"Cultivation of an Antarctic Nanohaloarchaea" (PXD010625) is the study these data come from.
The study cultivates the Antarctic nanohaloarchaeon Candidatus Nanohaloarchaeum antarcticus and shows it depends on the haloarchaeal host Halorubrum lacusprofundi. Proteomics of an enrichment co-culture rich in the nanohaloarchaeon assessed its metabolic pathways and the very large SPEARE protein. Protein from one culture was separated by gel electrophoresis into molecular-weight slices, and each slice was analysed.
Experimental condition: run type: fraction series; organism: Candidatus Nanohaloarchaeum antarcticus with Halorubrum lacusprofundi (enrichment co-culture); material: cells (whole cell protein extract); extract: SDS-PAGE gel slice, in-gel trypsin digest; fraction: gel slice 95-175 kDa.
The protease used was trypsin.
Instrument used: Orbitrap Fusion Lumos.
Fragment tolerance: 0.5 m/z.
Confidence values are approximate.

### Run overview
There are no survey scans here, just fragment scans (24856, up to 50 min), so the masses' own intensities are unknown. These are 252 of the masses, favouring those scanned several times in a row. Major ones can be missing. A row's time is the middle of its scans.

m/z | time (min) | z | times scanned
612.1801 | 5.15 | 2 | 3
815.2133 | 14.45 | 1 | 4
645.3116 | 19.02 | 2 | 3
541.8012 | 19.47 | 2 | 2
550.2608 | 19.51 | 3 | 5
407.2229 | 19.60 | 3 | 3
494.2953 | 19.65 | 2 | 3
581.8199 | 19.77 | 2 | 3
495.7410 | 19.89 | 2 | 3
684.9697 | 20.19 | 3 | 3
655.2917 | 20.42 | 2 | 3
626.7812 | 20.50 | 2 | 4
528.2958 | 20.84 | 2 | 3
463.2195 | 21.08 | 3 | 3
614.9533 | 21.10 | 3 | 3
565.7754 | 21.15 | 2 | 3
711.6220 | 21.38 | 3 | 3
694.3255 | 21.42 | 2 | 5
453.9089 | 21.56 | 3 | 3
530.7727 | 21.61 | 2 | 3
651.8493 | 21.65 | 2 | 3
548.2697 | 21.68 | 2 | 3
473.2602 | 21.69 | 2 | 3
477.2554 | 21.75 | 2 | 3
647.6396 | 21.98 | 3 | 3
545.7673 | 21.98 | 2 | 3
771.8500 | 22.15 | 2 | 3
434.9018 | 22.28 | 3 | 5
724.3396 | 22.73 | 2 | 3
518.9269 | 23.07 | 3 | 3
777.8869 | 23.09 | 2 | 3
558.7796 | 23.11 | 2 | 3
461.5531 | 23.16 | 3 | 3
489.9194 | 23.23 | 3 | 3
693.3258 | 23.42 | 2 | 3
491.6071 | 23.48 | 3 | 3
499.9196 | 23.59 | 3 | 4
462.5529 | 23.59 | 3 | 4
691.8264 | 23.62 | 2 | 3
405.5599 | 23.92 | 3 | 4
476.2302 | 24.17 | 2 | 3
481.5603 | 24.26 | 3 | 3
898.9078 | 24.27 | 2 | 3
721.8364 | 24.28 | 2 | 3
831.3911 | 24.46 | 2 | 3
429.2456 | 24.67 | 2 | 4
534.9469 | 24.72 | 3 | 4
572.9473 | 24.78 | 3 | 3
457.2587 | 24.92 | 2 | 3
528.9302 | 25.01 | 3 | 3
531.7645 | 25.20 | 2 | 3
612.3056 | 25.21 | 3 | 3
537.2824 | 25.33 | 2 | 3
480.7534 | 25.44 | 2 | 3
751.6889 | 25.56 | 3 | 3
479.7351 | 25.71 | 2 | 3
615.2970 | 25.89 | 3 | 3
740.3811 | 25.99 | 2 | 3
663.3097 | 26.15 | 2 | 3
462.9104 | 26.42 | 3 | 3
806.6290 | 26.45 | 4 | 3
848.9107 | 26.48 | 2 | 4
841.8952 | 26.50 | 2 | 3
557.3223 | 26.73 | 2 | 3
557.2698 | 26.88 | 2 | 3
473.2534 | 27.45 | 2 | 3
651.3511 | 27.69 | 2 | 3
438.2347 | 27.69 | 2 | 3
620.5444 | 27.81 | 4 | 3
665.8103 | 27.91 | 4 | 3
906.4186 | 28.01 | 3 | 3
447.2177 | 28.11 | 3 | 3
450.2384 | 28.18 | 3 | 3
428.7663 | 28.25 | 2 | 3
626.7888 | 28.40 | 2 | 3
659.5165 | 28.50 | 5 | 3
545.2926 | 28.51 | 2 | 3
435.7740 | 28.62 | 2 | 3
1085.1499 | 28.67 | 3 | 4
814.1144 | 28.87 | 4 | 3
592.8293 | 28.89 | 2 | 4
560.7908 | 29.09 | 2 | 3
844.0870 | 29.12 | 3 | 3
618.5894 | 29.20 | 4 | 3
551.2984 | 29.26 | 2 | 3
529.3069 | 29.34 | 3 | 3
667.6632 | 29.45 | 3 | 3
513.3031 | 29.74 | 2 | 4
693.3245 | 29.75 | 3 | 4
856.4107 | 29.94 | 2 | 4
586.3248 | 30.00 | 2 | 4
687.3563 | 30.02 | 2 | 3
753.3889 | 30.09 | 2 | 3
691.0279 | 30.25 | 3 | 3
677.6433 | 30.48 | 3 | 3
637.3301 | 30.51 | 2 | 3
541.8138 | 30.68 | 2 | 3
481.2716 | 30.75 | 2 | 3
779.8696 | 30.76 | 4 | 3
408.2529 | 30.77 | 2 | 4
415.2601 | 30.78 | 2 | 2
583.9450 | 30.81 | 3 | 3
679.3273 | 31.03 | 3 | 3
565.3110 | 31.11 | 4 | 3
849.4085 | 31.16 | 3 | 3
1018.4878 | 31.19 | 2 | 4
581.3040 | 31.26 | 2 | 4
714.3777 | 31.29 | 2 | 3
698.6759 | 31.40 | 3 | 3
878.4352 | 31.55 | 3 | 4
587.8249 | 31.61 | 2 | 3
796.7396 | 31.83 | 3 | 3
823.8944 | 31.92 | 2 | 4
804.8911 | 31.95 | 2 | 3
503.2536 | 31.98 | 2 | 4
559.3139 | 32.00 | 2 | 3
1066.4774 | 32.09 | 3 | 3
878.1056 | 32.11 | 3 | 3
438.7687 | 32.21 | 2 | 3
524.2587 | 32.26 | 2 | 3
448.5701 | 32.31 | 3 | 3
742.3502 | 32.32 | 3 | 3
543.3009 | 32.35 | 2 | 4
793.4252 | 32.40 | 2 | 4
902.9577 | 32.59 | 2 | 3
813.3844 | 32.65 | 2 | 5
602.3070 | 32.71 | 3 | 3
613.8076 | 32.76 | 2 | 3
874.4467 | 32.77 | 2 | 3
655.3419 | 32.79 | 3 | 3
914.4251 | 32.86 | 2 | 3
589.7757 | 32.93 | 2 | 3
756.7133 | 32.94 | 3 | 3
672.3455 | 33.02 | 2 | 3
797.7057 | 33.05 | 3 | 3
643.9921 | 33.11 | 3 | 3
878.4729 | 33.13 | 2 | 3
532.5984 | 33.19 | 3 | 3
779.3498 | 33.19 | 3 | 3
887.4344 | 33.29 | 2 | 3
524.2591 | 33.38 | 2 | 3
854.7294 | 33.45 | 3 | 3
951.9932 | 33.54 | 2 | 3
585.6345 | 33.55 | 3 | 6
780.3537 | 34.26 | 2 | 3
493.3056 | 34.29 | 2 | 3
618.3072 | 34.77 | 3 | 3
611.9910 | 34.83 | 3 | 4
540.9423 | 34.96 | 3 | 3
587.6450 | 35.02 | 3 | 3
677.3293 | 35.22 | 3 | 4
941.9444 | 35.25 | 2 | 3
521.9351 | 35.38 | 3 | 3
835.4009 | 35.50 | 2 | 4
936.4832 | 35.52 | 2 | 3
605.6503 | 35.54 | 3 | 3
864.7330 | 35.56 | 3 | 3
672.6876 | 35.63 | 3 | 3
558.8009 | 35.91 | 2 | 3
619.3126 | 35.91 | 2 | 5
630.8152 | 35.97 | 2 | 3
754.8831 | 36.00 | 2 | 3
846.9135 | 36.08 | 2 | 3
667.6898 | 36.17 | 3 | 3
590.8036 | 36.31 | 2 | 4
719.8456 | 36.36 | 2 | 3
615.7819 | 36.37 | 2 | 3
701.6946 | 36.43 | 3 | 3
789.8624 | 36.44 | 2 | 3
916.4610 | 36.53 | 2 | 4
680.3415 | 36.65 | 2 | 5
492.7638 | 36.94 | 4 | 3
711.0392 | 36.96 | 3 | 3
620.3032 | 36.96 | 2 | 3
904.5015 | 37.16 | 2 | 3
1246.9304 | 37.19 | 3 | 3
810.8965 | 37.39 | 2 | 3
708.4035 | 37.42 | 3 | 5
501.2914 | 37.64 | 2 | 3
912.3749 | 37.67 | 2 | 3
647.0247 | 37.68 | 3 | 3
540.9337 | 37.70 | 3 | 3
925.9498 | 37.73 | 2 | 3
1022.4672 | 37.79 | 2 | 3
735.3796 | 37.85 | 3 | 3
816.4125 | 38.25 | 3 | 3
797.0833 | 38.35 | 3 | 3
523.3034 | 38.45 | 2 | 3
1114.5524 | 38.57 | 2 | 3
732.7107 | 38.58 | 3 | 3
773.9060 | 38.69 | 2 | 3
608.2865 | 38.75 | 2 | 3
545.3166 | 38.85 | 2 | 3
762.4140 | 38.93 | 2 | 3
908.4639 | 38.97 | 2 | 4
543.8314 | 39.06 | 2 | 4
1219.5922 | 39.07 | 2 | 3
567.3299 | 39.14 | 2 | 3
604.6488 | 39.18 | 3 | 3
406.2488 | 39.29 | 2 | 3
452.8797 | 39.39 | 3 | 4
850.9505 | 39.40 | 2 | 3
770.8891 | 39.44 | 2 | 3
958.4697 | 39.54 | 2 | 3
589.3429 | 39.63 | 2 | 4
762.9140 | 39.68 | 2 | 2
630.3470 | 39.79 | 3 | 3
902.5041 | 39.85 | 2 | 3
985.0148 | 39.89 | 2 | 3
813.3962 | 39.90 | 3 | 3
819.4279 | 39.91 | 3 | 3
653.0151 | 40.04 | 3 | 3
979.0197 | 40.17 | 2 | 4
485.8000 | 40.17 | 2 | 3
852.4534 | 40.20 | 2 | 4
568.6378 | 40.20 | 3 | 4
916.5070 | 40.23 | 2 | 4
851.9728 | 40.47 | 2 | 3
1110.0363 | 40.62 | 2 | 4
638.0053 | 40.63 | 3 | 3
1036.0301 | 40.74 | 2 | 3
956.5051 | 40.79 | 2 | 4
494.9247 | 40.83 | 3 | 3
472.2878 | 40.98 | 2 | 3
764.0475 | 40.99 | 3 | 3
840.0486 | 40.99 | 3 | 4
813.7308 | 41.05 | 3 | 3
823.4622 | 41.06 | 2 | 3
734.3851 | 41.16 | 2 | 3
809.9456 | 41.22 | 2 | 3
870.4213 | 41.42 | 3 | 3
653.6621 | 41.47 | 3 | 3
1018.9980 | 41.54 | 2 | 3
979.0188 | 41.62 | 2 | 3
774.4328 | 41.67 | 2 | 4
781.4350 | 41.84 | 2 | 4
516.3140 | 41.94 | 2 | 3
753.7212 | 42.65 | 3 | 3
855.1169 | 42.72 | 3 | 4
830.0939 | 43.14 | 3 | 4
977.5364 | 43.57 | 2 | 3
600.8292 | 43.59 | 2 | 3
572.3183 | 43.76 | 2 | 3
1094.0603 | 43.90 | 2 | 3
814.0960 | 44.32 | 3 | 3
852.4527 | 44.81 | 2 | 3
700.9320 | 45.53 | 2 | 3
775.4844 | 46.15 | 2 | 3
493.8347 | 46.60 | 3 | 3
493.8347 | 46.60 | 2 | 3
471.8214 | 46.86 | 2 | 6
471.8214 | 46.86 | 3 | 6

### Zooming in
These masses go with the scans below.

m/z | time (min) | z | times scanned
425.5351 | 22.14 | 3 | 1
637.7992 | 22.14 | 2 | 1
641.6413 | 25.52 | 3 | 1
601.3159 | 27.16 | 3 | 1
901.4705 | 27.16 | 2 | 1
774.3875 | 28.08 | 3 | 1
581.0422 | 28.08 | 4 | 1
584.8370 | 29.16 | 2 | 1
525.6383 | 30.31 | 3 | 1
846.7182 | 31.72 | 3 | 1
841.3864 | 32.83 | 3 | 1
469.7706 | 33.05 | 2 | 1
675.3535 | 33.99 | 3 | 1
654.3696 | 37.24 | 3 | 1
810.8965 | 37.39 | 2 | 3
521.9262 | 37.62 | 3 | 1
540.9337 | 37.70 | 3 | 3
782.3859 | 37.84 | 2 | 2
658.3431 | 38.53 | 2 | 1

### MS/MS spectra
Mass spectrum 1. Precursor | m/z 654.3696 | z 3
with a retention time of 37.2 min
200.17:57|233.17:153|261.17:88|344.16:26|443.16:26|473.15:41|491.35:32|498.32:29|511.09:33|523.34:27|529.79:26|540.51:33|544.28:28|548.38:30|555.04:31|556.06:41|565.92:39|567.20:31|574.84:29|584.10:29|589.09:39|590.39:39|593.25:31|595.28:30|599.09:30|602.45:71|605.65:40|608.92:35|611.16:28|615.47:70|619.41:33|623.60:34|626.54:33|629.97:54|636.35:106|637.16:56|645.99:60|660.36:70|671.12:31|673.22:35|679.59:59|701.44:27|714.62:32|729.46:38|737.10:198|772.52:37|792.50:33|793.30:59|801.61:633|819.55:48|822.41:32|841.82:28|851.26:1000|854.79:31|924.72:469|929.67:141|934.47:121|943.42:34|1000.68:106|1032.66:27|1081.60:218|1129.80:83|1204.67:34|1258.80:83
Peak assignments: y5+ (615.47) | y6+ (714.62) | y7+ (801.61) | y8+ (929.67) | y9+ (1000.68) | y10+ (1129.80) | y11+ (1258.80) | y11++ (629.97) | y12++ (679.59) | y13++ (737.10) | y15++ (851.26) | y16++ (924.72) | b2+ (261.17) | b9+ (1032.66) | a2+ (233.17)
Peptide: IFVEDVEEAKSVTLILR
Reliability: high
Could also be: none close

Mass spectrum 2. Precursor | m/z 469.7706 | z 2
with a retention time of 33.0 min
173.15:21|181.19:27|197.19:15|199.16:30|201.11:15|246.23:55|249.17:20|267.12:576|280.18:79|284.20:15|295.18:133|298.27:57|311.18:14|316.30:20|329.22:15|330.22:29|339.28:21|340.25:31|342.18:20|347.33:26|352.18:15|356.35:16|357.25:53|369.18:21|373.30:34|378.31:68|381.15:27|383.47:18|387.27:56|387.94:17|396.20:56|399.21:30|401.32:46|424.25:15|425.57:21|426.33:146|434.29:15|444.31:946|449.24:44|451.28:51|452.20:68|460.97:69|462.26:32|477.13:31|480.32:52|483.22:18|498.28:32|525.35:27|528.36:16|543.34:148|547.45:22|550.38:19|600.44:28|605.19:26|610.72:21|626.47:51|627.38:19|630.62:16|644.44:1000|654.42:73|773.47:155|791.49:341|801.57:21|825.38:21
Peak assignments: y2+ (246.23) | y3+ (347.33) | y4+ (444.31) | y5+ (543.34) | y6+ (644.44) | y7+ (791.49) | b2+ (295.18) | b3+ (396.20) | y3-NH3+ (330.22) | y4-H2O+ (426.33) | y5-H2O+ (525.35) | y6-H2O+ (626.47) | y7-H2O+ (773.47) | a2+ (267.12)
Peptide: FFTVPTVK
Reliability: high
Could also be: none close

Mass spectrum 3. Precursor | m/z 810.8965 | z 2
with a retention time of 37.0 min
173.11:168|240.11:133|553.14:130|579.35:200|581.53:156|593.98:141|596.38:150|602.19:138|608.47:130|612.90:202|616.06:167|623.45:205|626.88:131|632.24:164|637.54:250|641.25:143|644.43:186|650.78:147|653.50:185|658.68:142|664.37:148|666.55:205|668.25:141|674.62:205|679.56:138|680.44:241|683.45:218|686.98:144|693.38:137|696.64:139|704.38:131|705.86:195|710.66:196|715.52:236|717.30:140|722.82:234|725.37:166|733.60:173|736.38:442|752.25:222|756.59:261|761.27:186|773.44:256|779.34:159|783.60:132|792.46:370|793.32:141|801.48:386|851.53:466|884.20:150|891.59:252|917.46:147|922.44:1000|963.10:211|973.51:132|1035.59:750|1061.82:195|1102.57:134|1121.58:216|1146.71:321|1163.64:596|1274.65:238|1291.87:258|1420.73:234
Peak assignments: y5+ (736.38) | y6+ (851.53) | y7+ (922.44) | y8+ (1035.59) | y9+ (1163.64) | y11+ (1420.73) | y10-NH3+ (1274.65) | a2+ (173.11) | precursor-H2O++ (801.48)
Peptide: SIEQQLADD[+57.0215]FIER
Reliability: very low
Could also be: SIEQQLADDFIE[+57.0215]R - very low; SIEQQLAD[+57.0215]DFIER - very low

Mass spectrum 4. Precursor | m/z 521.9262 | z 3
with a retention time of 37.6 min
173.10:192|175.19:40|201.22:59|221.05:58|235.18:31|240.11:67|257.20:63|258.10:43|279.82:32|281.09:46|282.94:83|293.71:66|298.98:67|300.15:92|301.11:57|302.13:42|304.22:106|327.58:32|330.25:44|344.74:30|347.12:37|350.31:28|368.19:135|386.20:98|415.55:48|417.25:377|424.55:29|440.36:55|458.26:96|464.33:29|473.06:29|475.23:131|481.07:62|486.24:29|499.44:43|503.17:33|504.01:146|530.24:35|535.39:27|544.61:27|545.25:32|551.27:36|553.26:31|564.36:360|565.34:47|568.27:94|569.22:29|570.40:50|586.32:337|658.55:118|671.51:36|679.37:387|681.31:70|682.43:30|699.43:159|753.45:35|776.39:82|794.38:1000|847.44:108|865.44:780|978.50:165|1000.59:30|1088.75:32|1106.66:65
Peak assignments: y1+ (175.19) | y2+ (304.22) | y3+ (417.25) | y4+ (564.36) | y4++ (282.94) | y5+ (679.37) | y6+ (794.38) | y7+ (865.44) | y8+ (978.50) | y9+ (1106.66) | b2+ (201.22) | b3+ (330.25) | b4+ (458.26) | b5+ (586.32) | b6+ (699.43) | b6++ (350.31) | b7++ (386.20) | b9+ (1000.59) | y6-H2O+ (776.39) | y7-H2O+ (847.44) | b5-H2O+ (568.27) | b7-NH3+ (753.45) | a2+ (173.10)
Peptide: SIEQQLADDFIER
Reliability: high
Could also be: none close

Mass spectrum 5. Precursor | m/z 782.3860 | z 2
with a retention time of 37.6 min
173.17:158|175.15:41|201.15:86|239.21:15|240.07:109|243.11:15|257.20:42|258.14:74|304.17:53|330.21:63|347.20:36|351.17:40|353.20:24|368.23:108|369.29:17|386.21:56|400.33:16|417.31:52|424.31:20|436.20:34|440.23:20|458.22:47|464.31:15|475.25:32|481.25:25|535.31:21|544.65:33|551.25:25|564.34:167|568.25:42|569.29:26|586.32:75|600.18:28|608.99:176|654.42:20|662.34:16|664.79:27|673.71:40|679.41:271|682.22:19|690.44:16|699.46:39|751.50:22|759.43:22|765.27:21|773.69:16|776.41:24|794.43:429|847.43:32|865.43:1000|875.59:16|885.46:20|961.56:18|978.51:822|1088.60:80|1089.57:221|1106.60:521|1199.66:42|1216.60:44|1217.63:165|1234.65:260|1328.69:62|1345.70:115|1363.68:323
Same neutral mass as scan 4, at another charge and at about the same time. Recurring here: that scan's y2+, y3+, y4+, y5+, y6+, y7+, y8+ and y9+.
Peak assignments: y1+ (175.15) | y2+ (304.17) | y3+ (417.31) | y4+ (564.34) | y5+ (679.41) | y6+ (794.43) | y7+ (865.43) | y8+ (978.51) | y9+ (1106.60) | y10+ (1234.65) | y11+ (1363.68) | b2+ (201.15) | b3+ (330.21) | b4+ (458.22) | b5+ (586.32) | b6+ (699.46) | b8+ (885.46) | y5-NH3+ (662.34) | y6-H2O+ (776.41) | y7-H2O+ (847.43) | y9-H2O+ (1088.60) | y9-NH3+ (1089.57) | y10-H2O+ (1216.60) | y10-NH3+ (1217.63) | y10-H2O++ (608.99) | y11-H2O+ (1345.70) | b4-H2O+ (440.23) | b5-H2O+ (568.25) | a2+ (173.17)
Peptide: SIEQQLADDFIER
Reliability: high
Could also be: none close

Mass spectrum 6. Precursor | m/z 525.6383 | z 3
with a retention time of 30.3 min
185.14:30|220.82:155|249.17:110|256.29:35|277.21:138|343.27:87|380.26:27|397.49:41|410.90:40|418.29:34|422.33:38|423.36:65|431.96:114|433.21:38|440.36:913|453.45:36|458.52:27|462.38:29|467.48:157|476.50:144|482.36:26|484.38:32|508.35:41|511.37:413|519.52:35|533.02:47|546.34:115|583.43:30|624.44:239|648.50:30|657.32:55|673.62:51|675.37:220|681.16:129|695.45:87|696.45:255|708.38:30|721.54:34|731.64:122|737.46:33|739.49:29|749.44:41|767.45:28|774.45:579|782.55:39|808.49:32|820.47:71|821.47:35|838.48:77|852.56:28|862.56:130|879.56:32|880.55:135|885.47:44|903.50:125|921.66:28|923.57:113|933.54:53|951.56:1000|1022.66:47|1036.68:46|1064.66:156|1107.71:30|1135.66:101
Peak assignments: y3+ (343.27) | y4++ (220.82) | y5+ (511.37) | y5++ (256.29) | y6+ (624.44) | y7+ (695.45) | y8+ (782.55) | y9+ (879.56) | y11++ (546.34) | y13++ (681.16) | y14++ (731.64) | b4+ (484.38) | b6+ (696.45) | b7++ (397.49) | b8+ (880.55) | b9+ (951.56) | b9++ (476.50) | b10+ (1064.66) | b10++ (533.02) | b11+ (1135.66) | y4-H2O+ (422.33) | y4-NH3+ (423.36) | b9-H2O+ (933.54) | b9-H2O++ (467.48) | a9+ (923.57) | b8-H2O++ or y9-NH3++ (431.96) | y4+ or y9++ (440.36) | b8-H2O+ or y9-NH3+ (862.56)
Peptide: ITIRPDPSALAPPAR
Reliability: high
Could also be: none close

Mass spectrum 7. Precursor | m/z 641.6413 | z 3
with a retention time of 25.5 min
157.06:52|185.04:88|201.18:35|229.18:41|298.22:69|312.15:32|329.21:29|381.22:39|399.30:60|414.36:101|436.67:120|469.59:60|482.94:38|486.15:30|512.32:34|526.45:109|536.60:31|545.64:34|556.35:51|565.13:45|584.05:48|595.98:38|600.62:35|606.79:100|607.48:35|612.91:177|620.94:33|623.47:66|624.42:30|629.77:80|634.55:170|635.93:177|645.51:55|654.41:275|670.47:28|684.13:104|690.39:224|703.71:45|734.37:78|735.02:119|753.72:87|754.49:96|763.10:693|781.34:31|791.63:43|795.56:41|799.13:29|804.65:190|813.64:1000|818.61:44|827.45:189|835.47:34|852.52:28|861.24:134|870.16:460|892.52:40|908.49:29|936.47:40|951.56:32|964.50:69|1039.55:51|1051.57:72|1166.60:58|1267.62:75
Peak assignments: y7+ (690.39) | y8+ (827.45) | y8++ (414.36) | y9+ (964.50) | y9++ (482.94) | y10+ (1051.57) | y10++ (526.45) | y11+ (1166.60) | y12+ (1267.62) | y12++ (634.55) | y13++ (684.13) | y14++ (734.37) | y15++ (763.10) | y16++ (813.64) | y17++ (870.16) | y18+++ (612.91) | b2+ (185.04) | b3+ (298.22) | b4+ (399.30) | b9++ (436.67) | y2-NH3+ (229.18) | y16-H2O++ (804.65) | y17-H2O++ (861.24) | b4-H2O+ (381.22) | precursor-H2O+++ (635.93)
Peptide: SPLTGTVTDSHHGGWSGAR
Reliability: high
Could also be: none close

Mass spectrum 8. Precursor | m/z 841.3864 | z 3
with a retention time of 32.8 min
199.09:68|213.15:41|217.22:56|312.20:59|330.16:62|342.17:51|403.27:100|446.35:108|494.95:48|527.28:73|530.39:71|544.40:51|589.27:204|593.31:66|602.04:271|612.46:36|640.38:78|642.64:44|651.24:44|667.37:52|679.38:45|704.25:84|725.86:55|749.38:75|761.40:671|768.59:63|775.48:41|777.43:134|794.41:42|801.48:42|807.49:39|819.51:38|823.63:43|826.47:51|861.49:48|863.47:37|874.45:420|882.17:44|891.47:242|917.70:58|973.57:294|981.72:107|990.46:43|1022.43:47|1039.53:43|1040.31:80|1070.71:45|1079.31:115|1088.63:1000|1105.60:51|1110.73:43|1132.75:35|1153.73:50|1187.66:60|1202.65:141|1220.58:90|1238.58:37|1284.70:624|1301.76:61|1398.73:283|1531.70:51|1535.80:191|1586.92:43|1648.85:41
Peak assignments: y3+ (403.27) | y5+ (589.27) | y6+ (704.25) | y7+ (761.40) | y8+ (874.45) | y9+ (973.57) | y10+ (1088.63) | y11+ (1187.66) | y12+ (1284.70) | y13+ (1398.73) | y14+ (1535.80) | y14++ (768.59) | y16++ (882.17) | y17++ (917.70) | y19++ (1039.53) | y21++ (1153.73) | b2+ (217.22) | b11+ (1238.58) | b14++ (775.48) | y20-H2O++ (1079.31) | b2-H2O+ (199.09) | b3-H2O+ (330.16) | b11-H2O+ (1220.58) | b14-H2O+ (1531.70)
Peptide: ESMPDEANIHNPVDVIGDADVER
Reliability: high
Could also be: none close

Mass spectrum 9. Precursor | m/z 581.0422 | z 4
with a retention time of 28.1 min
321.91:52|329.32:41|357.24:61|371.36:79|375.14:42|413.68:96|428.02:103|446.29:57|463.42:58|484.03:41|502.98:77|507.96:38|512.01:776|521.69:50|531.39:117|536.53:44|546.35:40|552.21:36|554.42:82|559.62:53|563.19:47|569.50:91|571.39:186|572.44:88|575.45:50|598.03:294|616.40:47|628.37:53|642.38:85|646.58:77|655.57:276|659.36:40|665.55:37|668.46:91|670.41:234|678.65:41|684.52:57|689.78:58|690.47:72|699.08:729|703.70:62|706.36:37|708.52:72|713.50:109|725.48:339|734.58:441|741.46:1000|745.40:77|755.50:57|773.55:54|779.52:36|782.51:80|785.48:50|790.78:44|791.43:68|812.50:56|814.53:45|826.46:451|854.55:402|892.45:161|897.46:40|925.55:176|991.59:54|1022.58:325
Peak assignments: y5+ (531.39) | y6+ (668.46) | y7+ (725.48) | y8+ (826.46) | y10+ (1022.58) | y10++ (512.01) | y11++ (569.50) | y13++ (655.57) | y15++ (734.58) | b5+ (571.39) | b6+ (670.41) | b7+ (741.46) | b8+ (854.55) | b8++ (428.02) | a7+ (713.50) | y12++ or b18+++ (598.03) | y14++ or b14++ (699.08) | y9+ or b9+ (925.55) | b5+ 13C (572.44)
Peptide: LREGDVALASDGDPVTGHGELGR
Reliability: high
Could also be: none close

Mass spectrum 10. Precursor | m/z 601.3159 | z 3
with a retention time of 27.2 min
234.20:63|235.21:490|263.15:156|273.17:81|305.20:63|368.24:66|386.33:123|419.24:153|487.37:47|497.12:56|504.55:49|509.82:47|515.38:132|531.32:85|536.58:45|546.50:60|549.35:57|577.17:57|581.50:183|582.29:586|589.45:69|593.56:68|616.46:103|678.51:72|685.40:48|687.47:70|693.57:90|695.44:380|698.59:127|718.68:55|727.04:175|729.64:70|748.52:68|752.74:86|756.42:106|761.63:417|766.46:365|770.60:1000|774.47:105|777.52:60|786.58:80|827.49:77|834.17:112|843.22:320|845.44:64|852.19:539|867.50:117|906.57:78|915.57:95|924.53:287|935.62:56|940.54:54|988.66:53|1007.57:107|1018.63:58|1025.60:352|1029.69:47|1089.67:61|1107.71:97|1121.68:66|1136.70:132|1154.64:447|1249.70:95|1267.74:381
Peak assignments: y2+ (234.20) | y3+ (305.20) | y4+ (419.24) | y5+ (582.29) | y6+ (695.44) | y7+ (766.46) | y8+ (867.50) | y9+ (924.53) | y10+ (1025.60) | y11+ (1154.64) | y12+ (1267.74) | y13++ (698.59) | y14++ (727.04) | y15++ (770.60) | y16++ (852.19) | b2+ (263.15) | b7+ (777.52) | b9+ (935.62) | b11+ (1107.71) | y7-H2O+ (748.52) | y9-H2O+ (906.57) | y10-H2O+ (1007.57) | y12-H2O+ (1249.70) | y15-H2O++ (761.63) | y16-H2O++ (843.22) | b10-H2O+ (1018.63) | b10-H2O++ (509.82) | b11-H2O+ (1089.67) | a2+ (235.21)
Peptide: VYSGKLETGTAIYNASK
Reliability: high
Could also be: none close

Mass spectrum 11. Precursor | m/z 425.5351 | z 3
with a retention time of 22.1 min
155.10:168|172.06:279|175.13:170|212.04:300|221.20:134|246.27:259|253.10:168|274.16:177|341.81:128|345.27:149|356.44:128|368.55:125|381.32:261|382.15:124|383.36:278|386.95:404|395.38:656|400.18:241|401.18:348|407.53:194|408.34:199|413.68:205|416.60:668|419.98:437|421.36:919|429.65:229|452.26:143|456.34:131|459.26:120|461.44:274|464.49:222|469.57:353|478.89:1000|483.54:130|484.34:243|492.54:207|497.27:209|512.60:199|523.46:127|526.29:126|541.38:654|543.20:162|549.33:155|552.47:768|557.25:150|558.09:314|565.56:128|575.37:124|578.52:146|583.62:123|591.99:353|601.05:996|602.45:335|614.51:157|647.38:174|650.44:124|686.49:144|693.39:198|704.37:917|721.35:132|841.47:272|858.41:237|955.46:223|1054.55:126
Peak assignments: y2+ (246.27) | y3+ (383.36) | y4+ (484.34) | y5+ (541.38) | y6+ (704.37) | y7+ (841.47) | y7++ (421.36) | y8++ (478.89) | y9++ (552.47) | b2+ (172.06) | b2-NH3+ (155.10)
Peptide: GNFDHYGTHVK
Reliability: high
Could also be: none close

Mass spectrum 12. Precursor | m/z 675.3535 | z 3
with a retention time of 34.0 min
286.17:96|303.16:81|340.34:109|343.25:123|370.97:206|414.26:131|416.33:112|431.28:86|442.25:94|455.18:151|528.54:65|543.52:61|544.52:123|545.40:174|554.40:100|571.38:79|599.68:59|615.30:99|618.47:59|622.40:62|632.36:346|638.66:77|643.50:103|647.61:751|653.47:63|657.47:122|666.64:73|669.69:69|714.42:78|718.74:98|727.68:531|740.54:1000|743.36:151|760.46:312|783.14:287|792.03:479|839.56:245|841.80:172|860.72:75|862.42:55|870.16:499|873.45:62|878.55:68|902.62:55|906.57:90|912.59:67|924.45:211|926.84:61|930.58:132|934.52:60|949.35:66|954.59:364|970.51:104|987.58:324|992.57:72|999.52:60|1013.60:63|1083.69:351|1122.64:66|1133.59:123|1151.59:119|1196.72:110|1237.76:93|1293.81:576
Peak assignments: y2+ (303.16) | y3+ (431.28) | y4+ (544.52) | y5+ (643.50) | y6+ (740.54) | y6++ (370.97) | y7+ (839.56) | y8+ (954.59) | y9+ (1083.69) | y10+ (1196.72) | y11+ (1293.81) | y11++ (647.61) | y12++ (727.68) | y13++ (792.03) | y14++ (841.80) | y15++ (870.16) | y16++ (926.84) | b3+ (286.17) | b4+ (343.25) | b5+ (442.25) | b6+ (571.38) | y13-H2O++ (783.14) | y3-NH3+ or a5+ (414.26)
Peptide: GDLGVEC[+57.0215]PLEDVPVIQKR
Reliability: high
Could also be: none close

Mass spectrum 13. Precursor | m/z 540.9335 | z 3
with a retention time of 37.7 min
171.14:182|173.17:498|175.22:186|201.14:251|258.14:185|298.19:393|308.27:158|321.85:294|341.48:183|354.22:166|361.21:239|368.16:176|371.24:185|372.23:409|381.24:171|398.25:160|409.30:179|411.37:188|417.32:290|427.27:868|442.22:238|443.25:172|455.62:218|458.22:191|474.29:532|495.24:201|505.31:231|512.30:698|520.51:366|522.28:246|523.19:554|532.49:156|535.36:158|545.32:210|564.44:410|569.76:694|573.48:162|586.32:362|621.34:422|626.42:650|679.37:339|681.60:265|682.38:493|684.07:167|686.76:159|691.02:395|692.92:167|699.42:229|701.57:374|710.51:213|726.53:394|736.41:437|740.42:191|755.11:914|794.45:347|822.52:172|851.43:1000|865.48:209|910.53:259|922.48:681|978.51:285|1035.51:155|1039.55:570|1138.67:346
Against scan 5, the neutral mass is about 57.02 Da heavier. The peaks in common include scan 5's b2+, b4+, b5+, b6+ and y1+. Shifted by that mass: scan 5's y2+ to 361.21, y3+ to 474.29, y4+ to 621.34, y5+ to 736.41, y6+ to 851.43.
Peak assignments: y1+ (175.22) | y2+ (361.21) | y3+ (474.29) | y4+ (621.34) | y5+ (736.41) | y6+ (851.43) | y7+ (922.48) | y8+ (1035.51) | b2+ (201.14) | b4+ (458.22) | b5+ (586.32) | b6+ (699.42) | y6-H2O++ (417.32) | y9-H2O++ (573.48) | a2+ (173.17) | precursor-H2O+++ (535.36)
Peptide: SIEQQLADDFIE[+57.0215]R
Reliability: fairly high
Could also be: none close

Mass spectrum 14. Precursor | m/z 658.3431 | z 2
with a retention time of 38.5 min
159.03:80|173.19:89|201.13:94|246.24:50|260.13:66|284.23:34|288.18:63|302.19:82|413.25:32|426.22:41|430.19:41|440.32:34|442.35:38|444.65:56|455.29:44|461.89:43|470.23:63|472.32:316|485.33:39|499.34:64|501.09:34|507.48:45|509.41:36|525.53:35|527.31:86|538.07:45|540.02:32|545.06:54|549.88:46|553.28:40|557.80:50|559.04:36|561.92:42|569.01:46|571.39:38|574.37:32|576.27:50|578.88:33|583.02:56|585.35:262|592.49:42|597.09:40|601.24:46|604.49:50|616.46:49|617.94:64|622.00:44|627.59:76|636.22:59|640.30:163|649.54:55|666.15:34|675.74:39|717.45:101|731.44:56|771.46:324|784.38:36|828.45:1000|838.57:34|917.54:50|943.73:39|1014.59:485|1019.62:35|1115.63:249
Peak assignments: y2+ (246.24) | y4+ (472.32) | y5+ (585.35) | y6+ (771.46) | y7+ (828.45) | y8+ (1014.59) | y9+ (1115.63) | b2+ (201.13) | b3+ (302.19) | b6+ (731.44) | y4-NH3+ (455.29) | b3-H2O+ (284.23) | b4-H2O+ (470.23) | b5-H2O+ (527.31) | a2+ (173.19) | imm(W) (159.03)
Peptide: SLTWGWLPEAR
Reliability: high
Could also be: none close

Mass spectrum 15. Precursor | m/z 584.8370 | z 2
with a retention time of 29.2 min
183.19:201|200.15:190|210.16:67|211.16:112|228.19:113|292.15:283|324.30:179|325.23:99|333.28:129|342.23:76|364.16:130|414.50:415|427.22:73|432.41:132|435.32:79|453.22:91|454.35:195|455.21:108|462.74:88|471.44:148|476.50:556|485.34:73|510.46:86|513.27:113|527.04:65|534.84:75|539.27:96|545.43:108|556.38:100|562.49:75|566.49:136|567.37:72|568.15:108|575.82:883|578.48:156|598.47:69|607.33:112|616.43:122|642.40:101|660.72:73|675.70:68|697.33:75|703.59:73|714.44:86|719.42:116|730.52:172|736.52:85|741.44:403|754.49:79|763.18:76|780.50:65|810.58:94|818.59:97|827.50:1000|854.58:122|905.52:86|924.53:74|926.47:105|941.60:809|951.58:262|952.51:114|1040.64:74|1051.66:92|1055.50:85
Peak assignments: y3+ (333.28) | y4+ (432.41) | y5+ (545.43) | y6+ (616.43) | y7+ (730.52) | y8+ (827.50) | y8++ (414.50) | y9+ (941.60) | y9++ (471.44) | y10+ (1040.64) | b2+ (228.19) | b3+ (342.23) | y6-H2O+ (598.47) | y9-NH3+ (924.53) | b2-H2O+ (210.16) | b2-NH3+ (211.16) | b3-H2O+ (324.30) | b6-NH3+ (607.33) | b7-H2O+ (719.42) | b8-H2O+ (818.59) | b9-H2O+ (905.52) | a2+ (200.15) | precursor-H2O++ (575.82)
Peptide: QVNPNALVSVK
Reliability: high
Could also be: none close

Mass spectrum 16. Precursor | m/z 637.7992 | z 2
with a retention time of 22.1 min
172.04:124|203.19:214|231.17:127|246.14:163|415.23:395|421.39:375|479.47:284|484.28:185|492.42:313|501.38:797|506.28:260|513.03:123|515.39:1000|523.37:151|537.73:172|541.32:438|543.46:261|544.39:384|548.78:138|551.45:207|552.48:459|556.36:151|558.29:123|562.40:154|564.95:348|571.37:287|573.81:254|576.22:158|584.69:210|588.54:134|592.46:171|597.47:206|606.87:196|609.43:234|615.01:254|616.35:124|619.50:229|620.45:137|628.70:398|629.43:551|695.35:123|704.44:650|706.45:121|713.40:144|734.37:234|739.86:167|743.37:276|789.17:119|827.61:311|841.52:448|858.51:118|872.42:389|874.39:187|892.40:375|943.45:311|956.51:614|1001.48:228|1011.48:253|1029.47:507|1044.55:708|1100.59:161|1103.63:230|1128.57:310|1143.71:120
Same neutral mass as scan 11, in a different charge state and at about the same time. Recurring here: that scan's b2+, y2+, y4+, y5+, y6+, y7+, y7++ and y9++.
Peak assignments: y2+ (246.14) | y4+ (484.28) | y5+ (541.32) | y6+ (704.44) | y7+ (841.52) | y7++ (421.39) | y8+ (956.51) | y9+ (1103.63) | y9++ (552.48) | y10++ (609.43) | b2+ (172.04) | b5+ (571.37) | b6+ (734.37) | b8+ (892.40) | b9+ (1029.47) | b9++ (515.39) | b10+ (1128.57) | b10++ (564.95) | y5-H2O+ (523.37) | b8-H2O+ (874.39) | b9-H2O+ (1011.48) | a9+ (1001.48) | a10+ (1100.59) | precursor-H2O++ (628.70)
Peptide: GNFDHYGTHVK
Reliability: high
Could also be: none close

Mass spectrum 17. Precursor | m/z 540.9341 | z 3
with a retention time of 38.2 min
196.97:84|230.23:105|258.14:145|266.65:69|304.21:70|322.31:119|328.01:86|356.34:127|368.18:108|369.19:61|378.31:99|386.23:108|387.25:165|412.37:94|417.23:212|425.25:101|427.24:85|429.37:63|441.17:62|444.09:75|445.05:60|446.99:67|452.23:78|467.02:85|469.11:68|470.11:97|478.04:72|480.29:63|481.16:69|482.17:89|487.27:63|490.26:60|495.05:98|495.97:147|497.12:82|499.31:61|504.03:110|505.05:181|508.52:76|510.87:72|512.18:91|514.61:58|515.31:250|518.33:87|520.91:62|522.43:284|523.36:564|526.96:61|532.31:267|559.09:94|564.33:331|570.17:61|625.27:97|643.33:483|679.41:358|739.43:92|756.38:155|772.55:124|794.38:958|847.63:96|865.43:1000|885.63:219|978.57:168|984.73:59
Relative to scan 5, the neutral mass is about 57.02 Da heavier. Recurring here: that scan's y2+, y3+, y4+, y5+, y6+, y7+ and y8+. Moved by the same mass: scan 5's b2+ to 258.14, b3+ to 387.25, b4+ to 515.31, b5+ to 643.33, b6+ to 756.38.
Peak assignments: y2+ (304.21) | y3+ (417.23) | y4+ (564.33) | y5+ (679.41) | y6+ (794.38) | y7+ (865.43) | y8+ (978.57) | b2+ (258.14) | b3+ (387.25) | b4+ (515.31) | b5+ (643.33) | b6+ (756.38) | b5-H2O+ (625.27) | a2+ (230.23) | a4+ (487.27)
Peptide: [+57.0215]-SIEQQLADDFIER
Reliability: low
Could also be: SIE[+57.0215]QQLADDFIER - very low

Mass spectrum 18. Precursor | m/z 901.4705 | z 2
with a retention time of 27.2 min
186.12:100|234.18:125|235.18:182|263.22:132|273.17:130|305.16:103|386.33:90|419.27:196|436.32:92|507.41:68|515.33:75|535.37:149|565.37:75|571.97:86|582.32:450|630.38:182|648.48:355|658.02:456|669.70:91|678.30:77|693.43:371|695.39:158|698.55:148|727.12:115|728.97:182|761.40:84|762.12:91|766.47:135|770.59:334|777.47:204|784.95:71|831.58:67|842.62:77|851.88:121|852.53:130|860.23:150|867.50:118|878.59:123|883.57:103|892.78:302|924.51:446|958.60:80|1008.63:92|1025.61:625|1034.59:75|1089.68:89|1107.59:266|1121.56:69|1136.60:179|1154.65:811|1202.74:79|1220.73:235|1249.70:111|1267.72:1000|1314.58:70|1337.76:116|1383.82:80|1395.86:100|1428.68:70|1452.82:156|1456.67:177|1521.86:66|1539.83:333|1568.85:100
The same neutral mass as scan 10, in a different charge state and at about the same time. The peaks in common include that scan's y8+, y9+, y10+, y11+, y12+, y13++, y14++ and y15++.
Peak assignments: y2+ (234.18) | y3+ (305.16) | y4+ (419.27) | y5+ (582.32) | y6+ (695.39) | y7+ (766.47) | y8+ (867.50) | y9+ (924.51) | y10+ (1025.61) | y11+ (1154.65) | y12+ (1267.72) | y13+ (1395.86) | y13++ (698.55) | y14+ (1452.82) | y14++ (727.12) | y15+ (1539.83) | y15++ (770.59) | b2+ (263.22) | b5+ (535.37) | b6+ (648.48) | b7+ (777.47) | b8+ (878.59) | b11+ (1107.59) | b12+ (1220.73) | b13+ (1383.82) | b15+ (1568.85) | b15++ (784.95) | y5-NH3+ (565.37) | y6-NH3+ (678.30) | y11-H2O+ (1136.60) | y12-H2O+ (1249.70) | y15-H2O+ (1521.86) | y15-H2O++ (761.40) | b6-H2O+ (630.38) | b11-H2O+ (1089.68) | b12-H2O+ (1202.74) | a2+ (235.18) | a5+ (507.41) | a10+ or y10-NH3+ (1008.63) | precursor-H2O++ (892.78)
Peptide: VYSGKLETGTAIYNASK
Reliability: high
Could also be: none close

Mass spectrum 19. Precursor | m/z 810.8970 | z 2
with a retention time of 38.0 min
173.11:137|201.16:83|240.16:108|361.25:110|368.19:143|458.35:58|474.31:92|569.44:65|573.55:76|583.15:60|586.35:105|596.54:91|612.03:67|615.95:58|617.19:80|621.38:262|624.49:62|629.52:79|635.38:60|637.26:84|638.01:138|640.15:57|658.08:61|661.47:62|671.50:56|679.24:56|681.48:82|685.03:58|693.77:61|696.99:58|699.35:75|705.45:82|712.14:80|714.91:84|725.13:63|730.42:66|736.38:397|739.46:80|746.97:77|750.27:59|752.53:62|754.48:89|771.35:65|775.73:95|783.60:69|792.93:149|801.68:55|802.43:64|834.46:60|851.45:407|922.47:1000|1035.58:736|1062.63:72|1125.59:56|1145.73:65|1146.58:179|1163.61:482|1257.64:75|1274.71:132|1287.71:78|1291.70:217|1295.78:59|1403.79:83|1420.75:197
The same neutral mass as scan 13, at another charge and at about the same time. Recurring here: that scan's b6+, y2+, y3+, y4+, y5+, y6+, y7+ and y8+.
Peak assignments: y2+ (361.25) | y3+ (474.31) | y4+ (621.38) | y5+ (736.38) | y6+ (851.45) | y7+ (922.47) | y8+ (1035.58) | y9+ (1163.61) | y10+ (1291.70) | y11+ (1420.75) | b2+ (201.16) | b4+ (458.35) | b5+ (586.35) | b6+ (699.35) | y6-NH3+ (834.46) | y9-H2O+ (1145.73) | y9-NH3+ (1146.58) | y10-NH3+ (1274.71) | b5-NH3+ (569.44) | b6-H2O+ (681.48) | b7-H2O+ (752.53) | a2+ (173.11) | a6+ (671.50)
Peptide: SIEQQLADDFIE[+57.0215]R
Reliability: medium
Could also be: none close

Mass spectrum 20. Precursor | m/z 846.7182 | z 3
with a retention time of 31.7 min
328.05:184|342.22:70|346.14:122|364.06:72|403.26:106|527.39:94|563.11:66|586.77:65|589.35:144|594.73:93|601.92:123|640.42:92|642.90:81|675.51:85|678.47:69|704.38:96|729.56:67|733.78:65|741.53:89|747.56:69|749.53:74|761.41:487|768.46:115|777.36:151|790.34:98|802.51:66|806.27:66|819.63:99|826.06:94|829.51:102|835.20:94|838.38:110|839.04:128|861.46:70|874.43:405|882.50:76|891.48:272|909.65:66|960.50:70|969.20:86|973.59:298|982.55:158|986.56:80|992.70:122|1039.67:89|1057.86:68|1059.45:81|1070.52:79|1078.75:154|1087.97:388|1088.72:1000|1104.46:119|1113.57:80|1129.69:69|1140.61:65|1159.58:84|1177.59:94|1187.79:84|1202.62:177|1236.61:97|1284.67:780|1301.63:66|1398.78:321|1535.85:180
Relative to scan 8, the neutral mass is about 16.00 Da heavier. Shared peaks include that scan's y8+, y9+, y11+, y12+, y13+, y14+, y14++ and y19++.
Peak assignments: y3+ (403.26) | y5+ (589.35) | y6+ (704.38) | y7+ (761.41) | y8+ (874.43) | y9+ (973.59) | y11+ (1187.79) | y11++ (594.73) | y12+ (1284.67) | y12++ (642.90) | y13+ (1398.78) | y14+ (1535.85) | y14++ (768.46) | y19++ (1039.67) | y20++ (1087.97) | b3+ (364.06) | b10+ (1140.61) | y10-H2O+ (1070.52) | b3-H2O+ (346.14) | b9-NH3+ (986.56) | b20-H2O++ (1059.45)
Peptide: ESM[+15.9949]PDEANIHNPVDVIGDADVER
Reliability: high
Could also be: none close

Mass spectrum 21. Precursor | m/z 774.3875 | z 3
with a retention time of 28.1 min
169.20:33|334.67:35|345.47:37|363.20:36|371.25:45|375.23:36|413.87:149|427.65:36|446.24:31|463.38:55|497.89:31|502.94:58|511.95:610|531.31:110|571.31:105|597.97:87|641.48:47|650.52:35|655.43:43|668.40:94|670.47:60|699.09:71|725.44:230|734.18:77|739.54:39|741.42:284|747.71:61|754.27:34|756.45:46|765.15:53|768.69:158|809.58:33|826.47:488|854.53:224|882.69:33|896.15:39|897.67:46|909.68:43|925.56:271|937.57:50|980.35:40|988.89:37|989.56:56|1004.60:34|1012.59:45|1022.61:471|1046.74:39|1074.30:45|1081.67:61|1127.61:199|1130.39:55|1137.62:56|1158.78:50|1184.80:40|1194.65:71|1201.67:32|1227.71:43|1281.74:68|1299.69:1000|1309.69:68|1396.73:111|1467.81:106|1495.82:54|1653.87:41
The same neutral mass as scan 9, at another charge and at about the same time. Recurring here: that scan's b8+, y5+, y6+, y7+, y8+, y10+, y10++ and y13++.
Peak assignments: y5+ (531.31) | y6+ (668.40) | y7+ (725.44) | y7++ (363.20) | y8+ (826.47) | y8++ (413.87) | y10+ (1022.61) | y10++ (511.95) | y11+ (1137.62) | y12+ (1194.65) | y12++ (597.97) | y13+ (1309.69) | y13++ (655.43) | y15+ (1467.81) | b5+ (571.31) | b6+ (670.47) | b7+ (741.42) | b8+ (854.53) | b10+ (1012.59) | b11+ (1127.61) | b12+ (1184.80) | b13+ (1299.69) | b15+ (1495.82) | b17+ (1653.87) | b18++ (896.15) | b22++ (1074.30) | y10-H2O+ (1004.60) | b13-H2O+ (1281.74) | b15-H2O++ (739.54) | y9+ or b9+ (925.56) | y14+ or b14+ (1396.73) | precursor-H2O+++ (768.69)
Peptide: LREGDVALASDGDPVTGHGELGR
Reliability: high
Could also be: none close

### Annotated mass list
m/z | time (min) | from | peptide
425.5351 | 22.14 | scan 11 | GNFDHYGTHVK
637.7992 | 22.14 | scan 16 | GNFDHYGTHVK
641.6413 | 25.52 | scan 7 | SPLTGTVTDSHHGGWSGAR
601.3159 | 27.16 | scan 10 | VYSGKLETGTAIYNASK
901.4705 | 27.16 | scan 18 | VYSGKLETGTAIYNASK
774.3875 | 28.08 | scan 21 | LREGDVALASDGDPVTGHGELGR
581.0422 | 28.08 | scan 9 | LREGDVALASDGDPVTGHGELGR
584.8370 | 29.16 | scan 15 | QVNPNALVSVK
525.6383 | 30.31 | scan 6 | ITIRPDPSALAPPAR
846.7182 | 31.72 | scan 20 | ESM[+15.9949]PDEANIHNPVDVIGDADVER
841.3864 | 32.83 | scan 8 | ESMPDEANIHNPVDVIGDADVER
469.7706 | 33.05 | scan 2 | FFTVPTVK
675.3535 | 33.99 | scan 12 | GDLGVEC[+57.0215]PLEDVPVIQKR
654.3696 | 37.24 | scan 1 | IFVEDVEEAKSVTLILR
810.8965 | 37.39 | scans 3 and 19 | SIEQQLADDFIE[+57.0215]R (uncertain)
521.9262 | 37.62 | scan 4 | SIEQQLADDFIER
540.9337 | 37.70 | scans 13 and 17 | SIEQQLADDFIE[+57.0215]R
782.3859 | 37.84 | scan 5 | SIEQQLADDFIER
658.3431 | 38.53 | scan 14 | SLTWGWLPEAR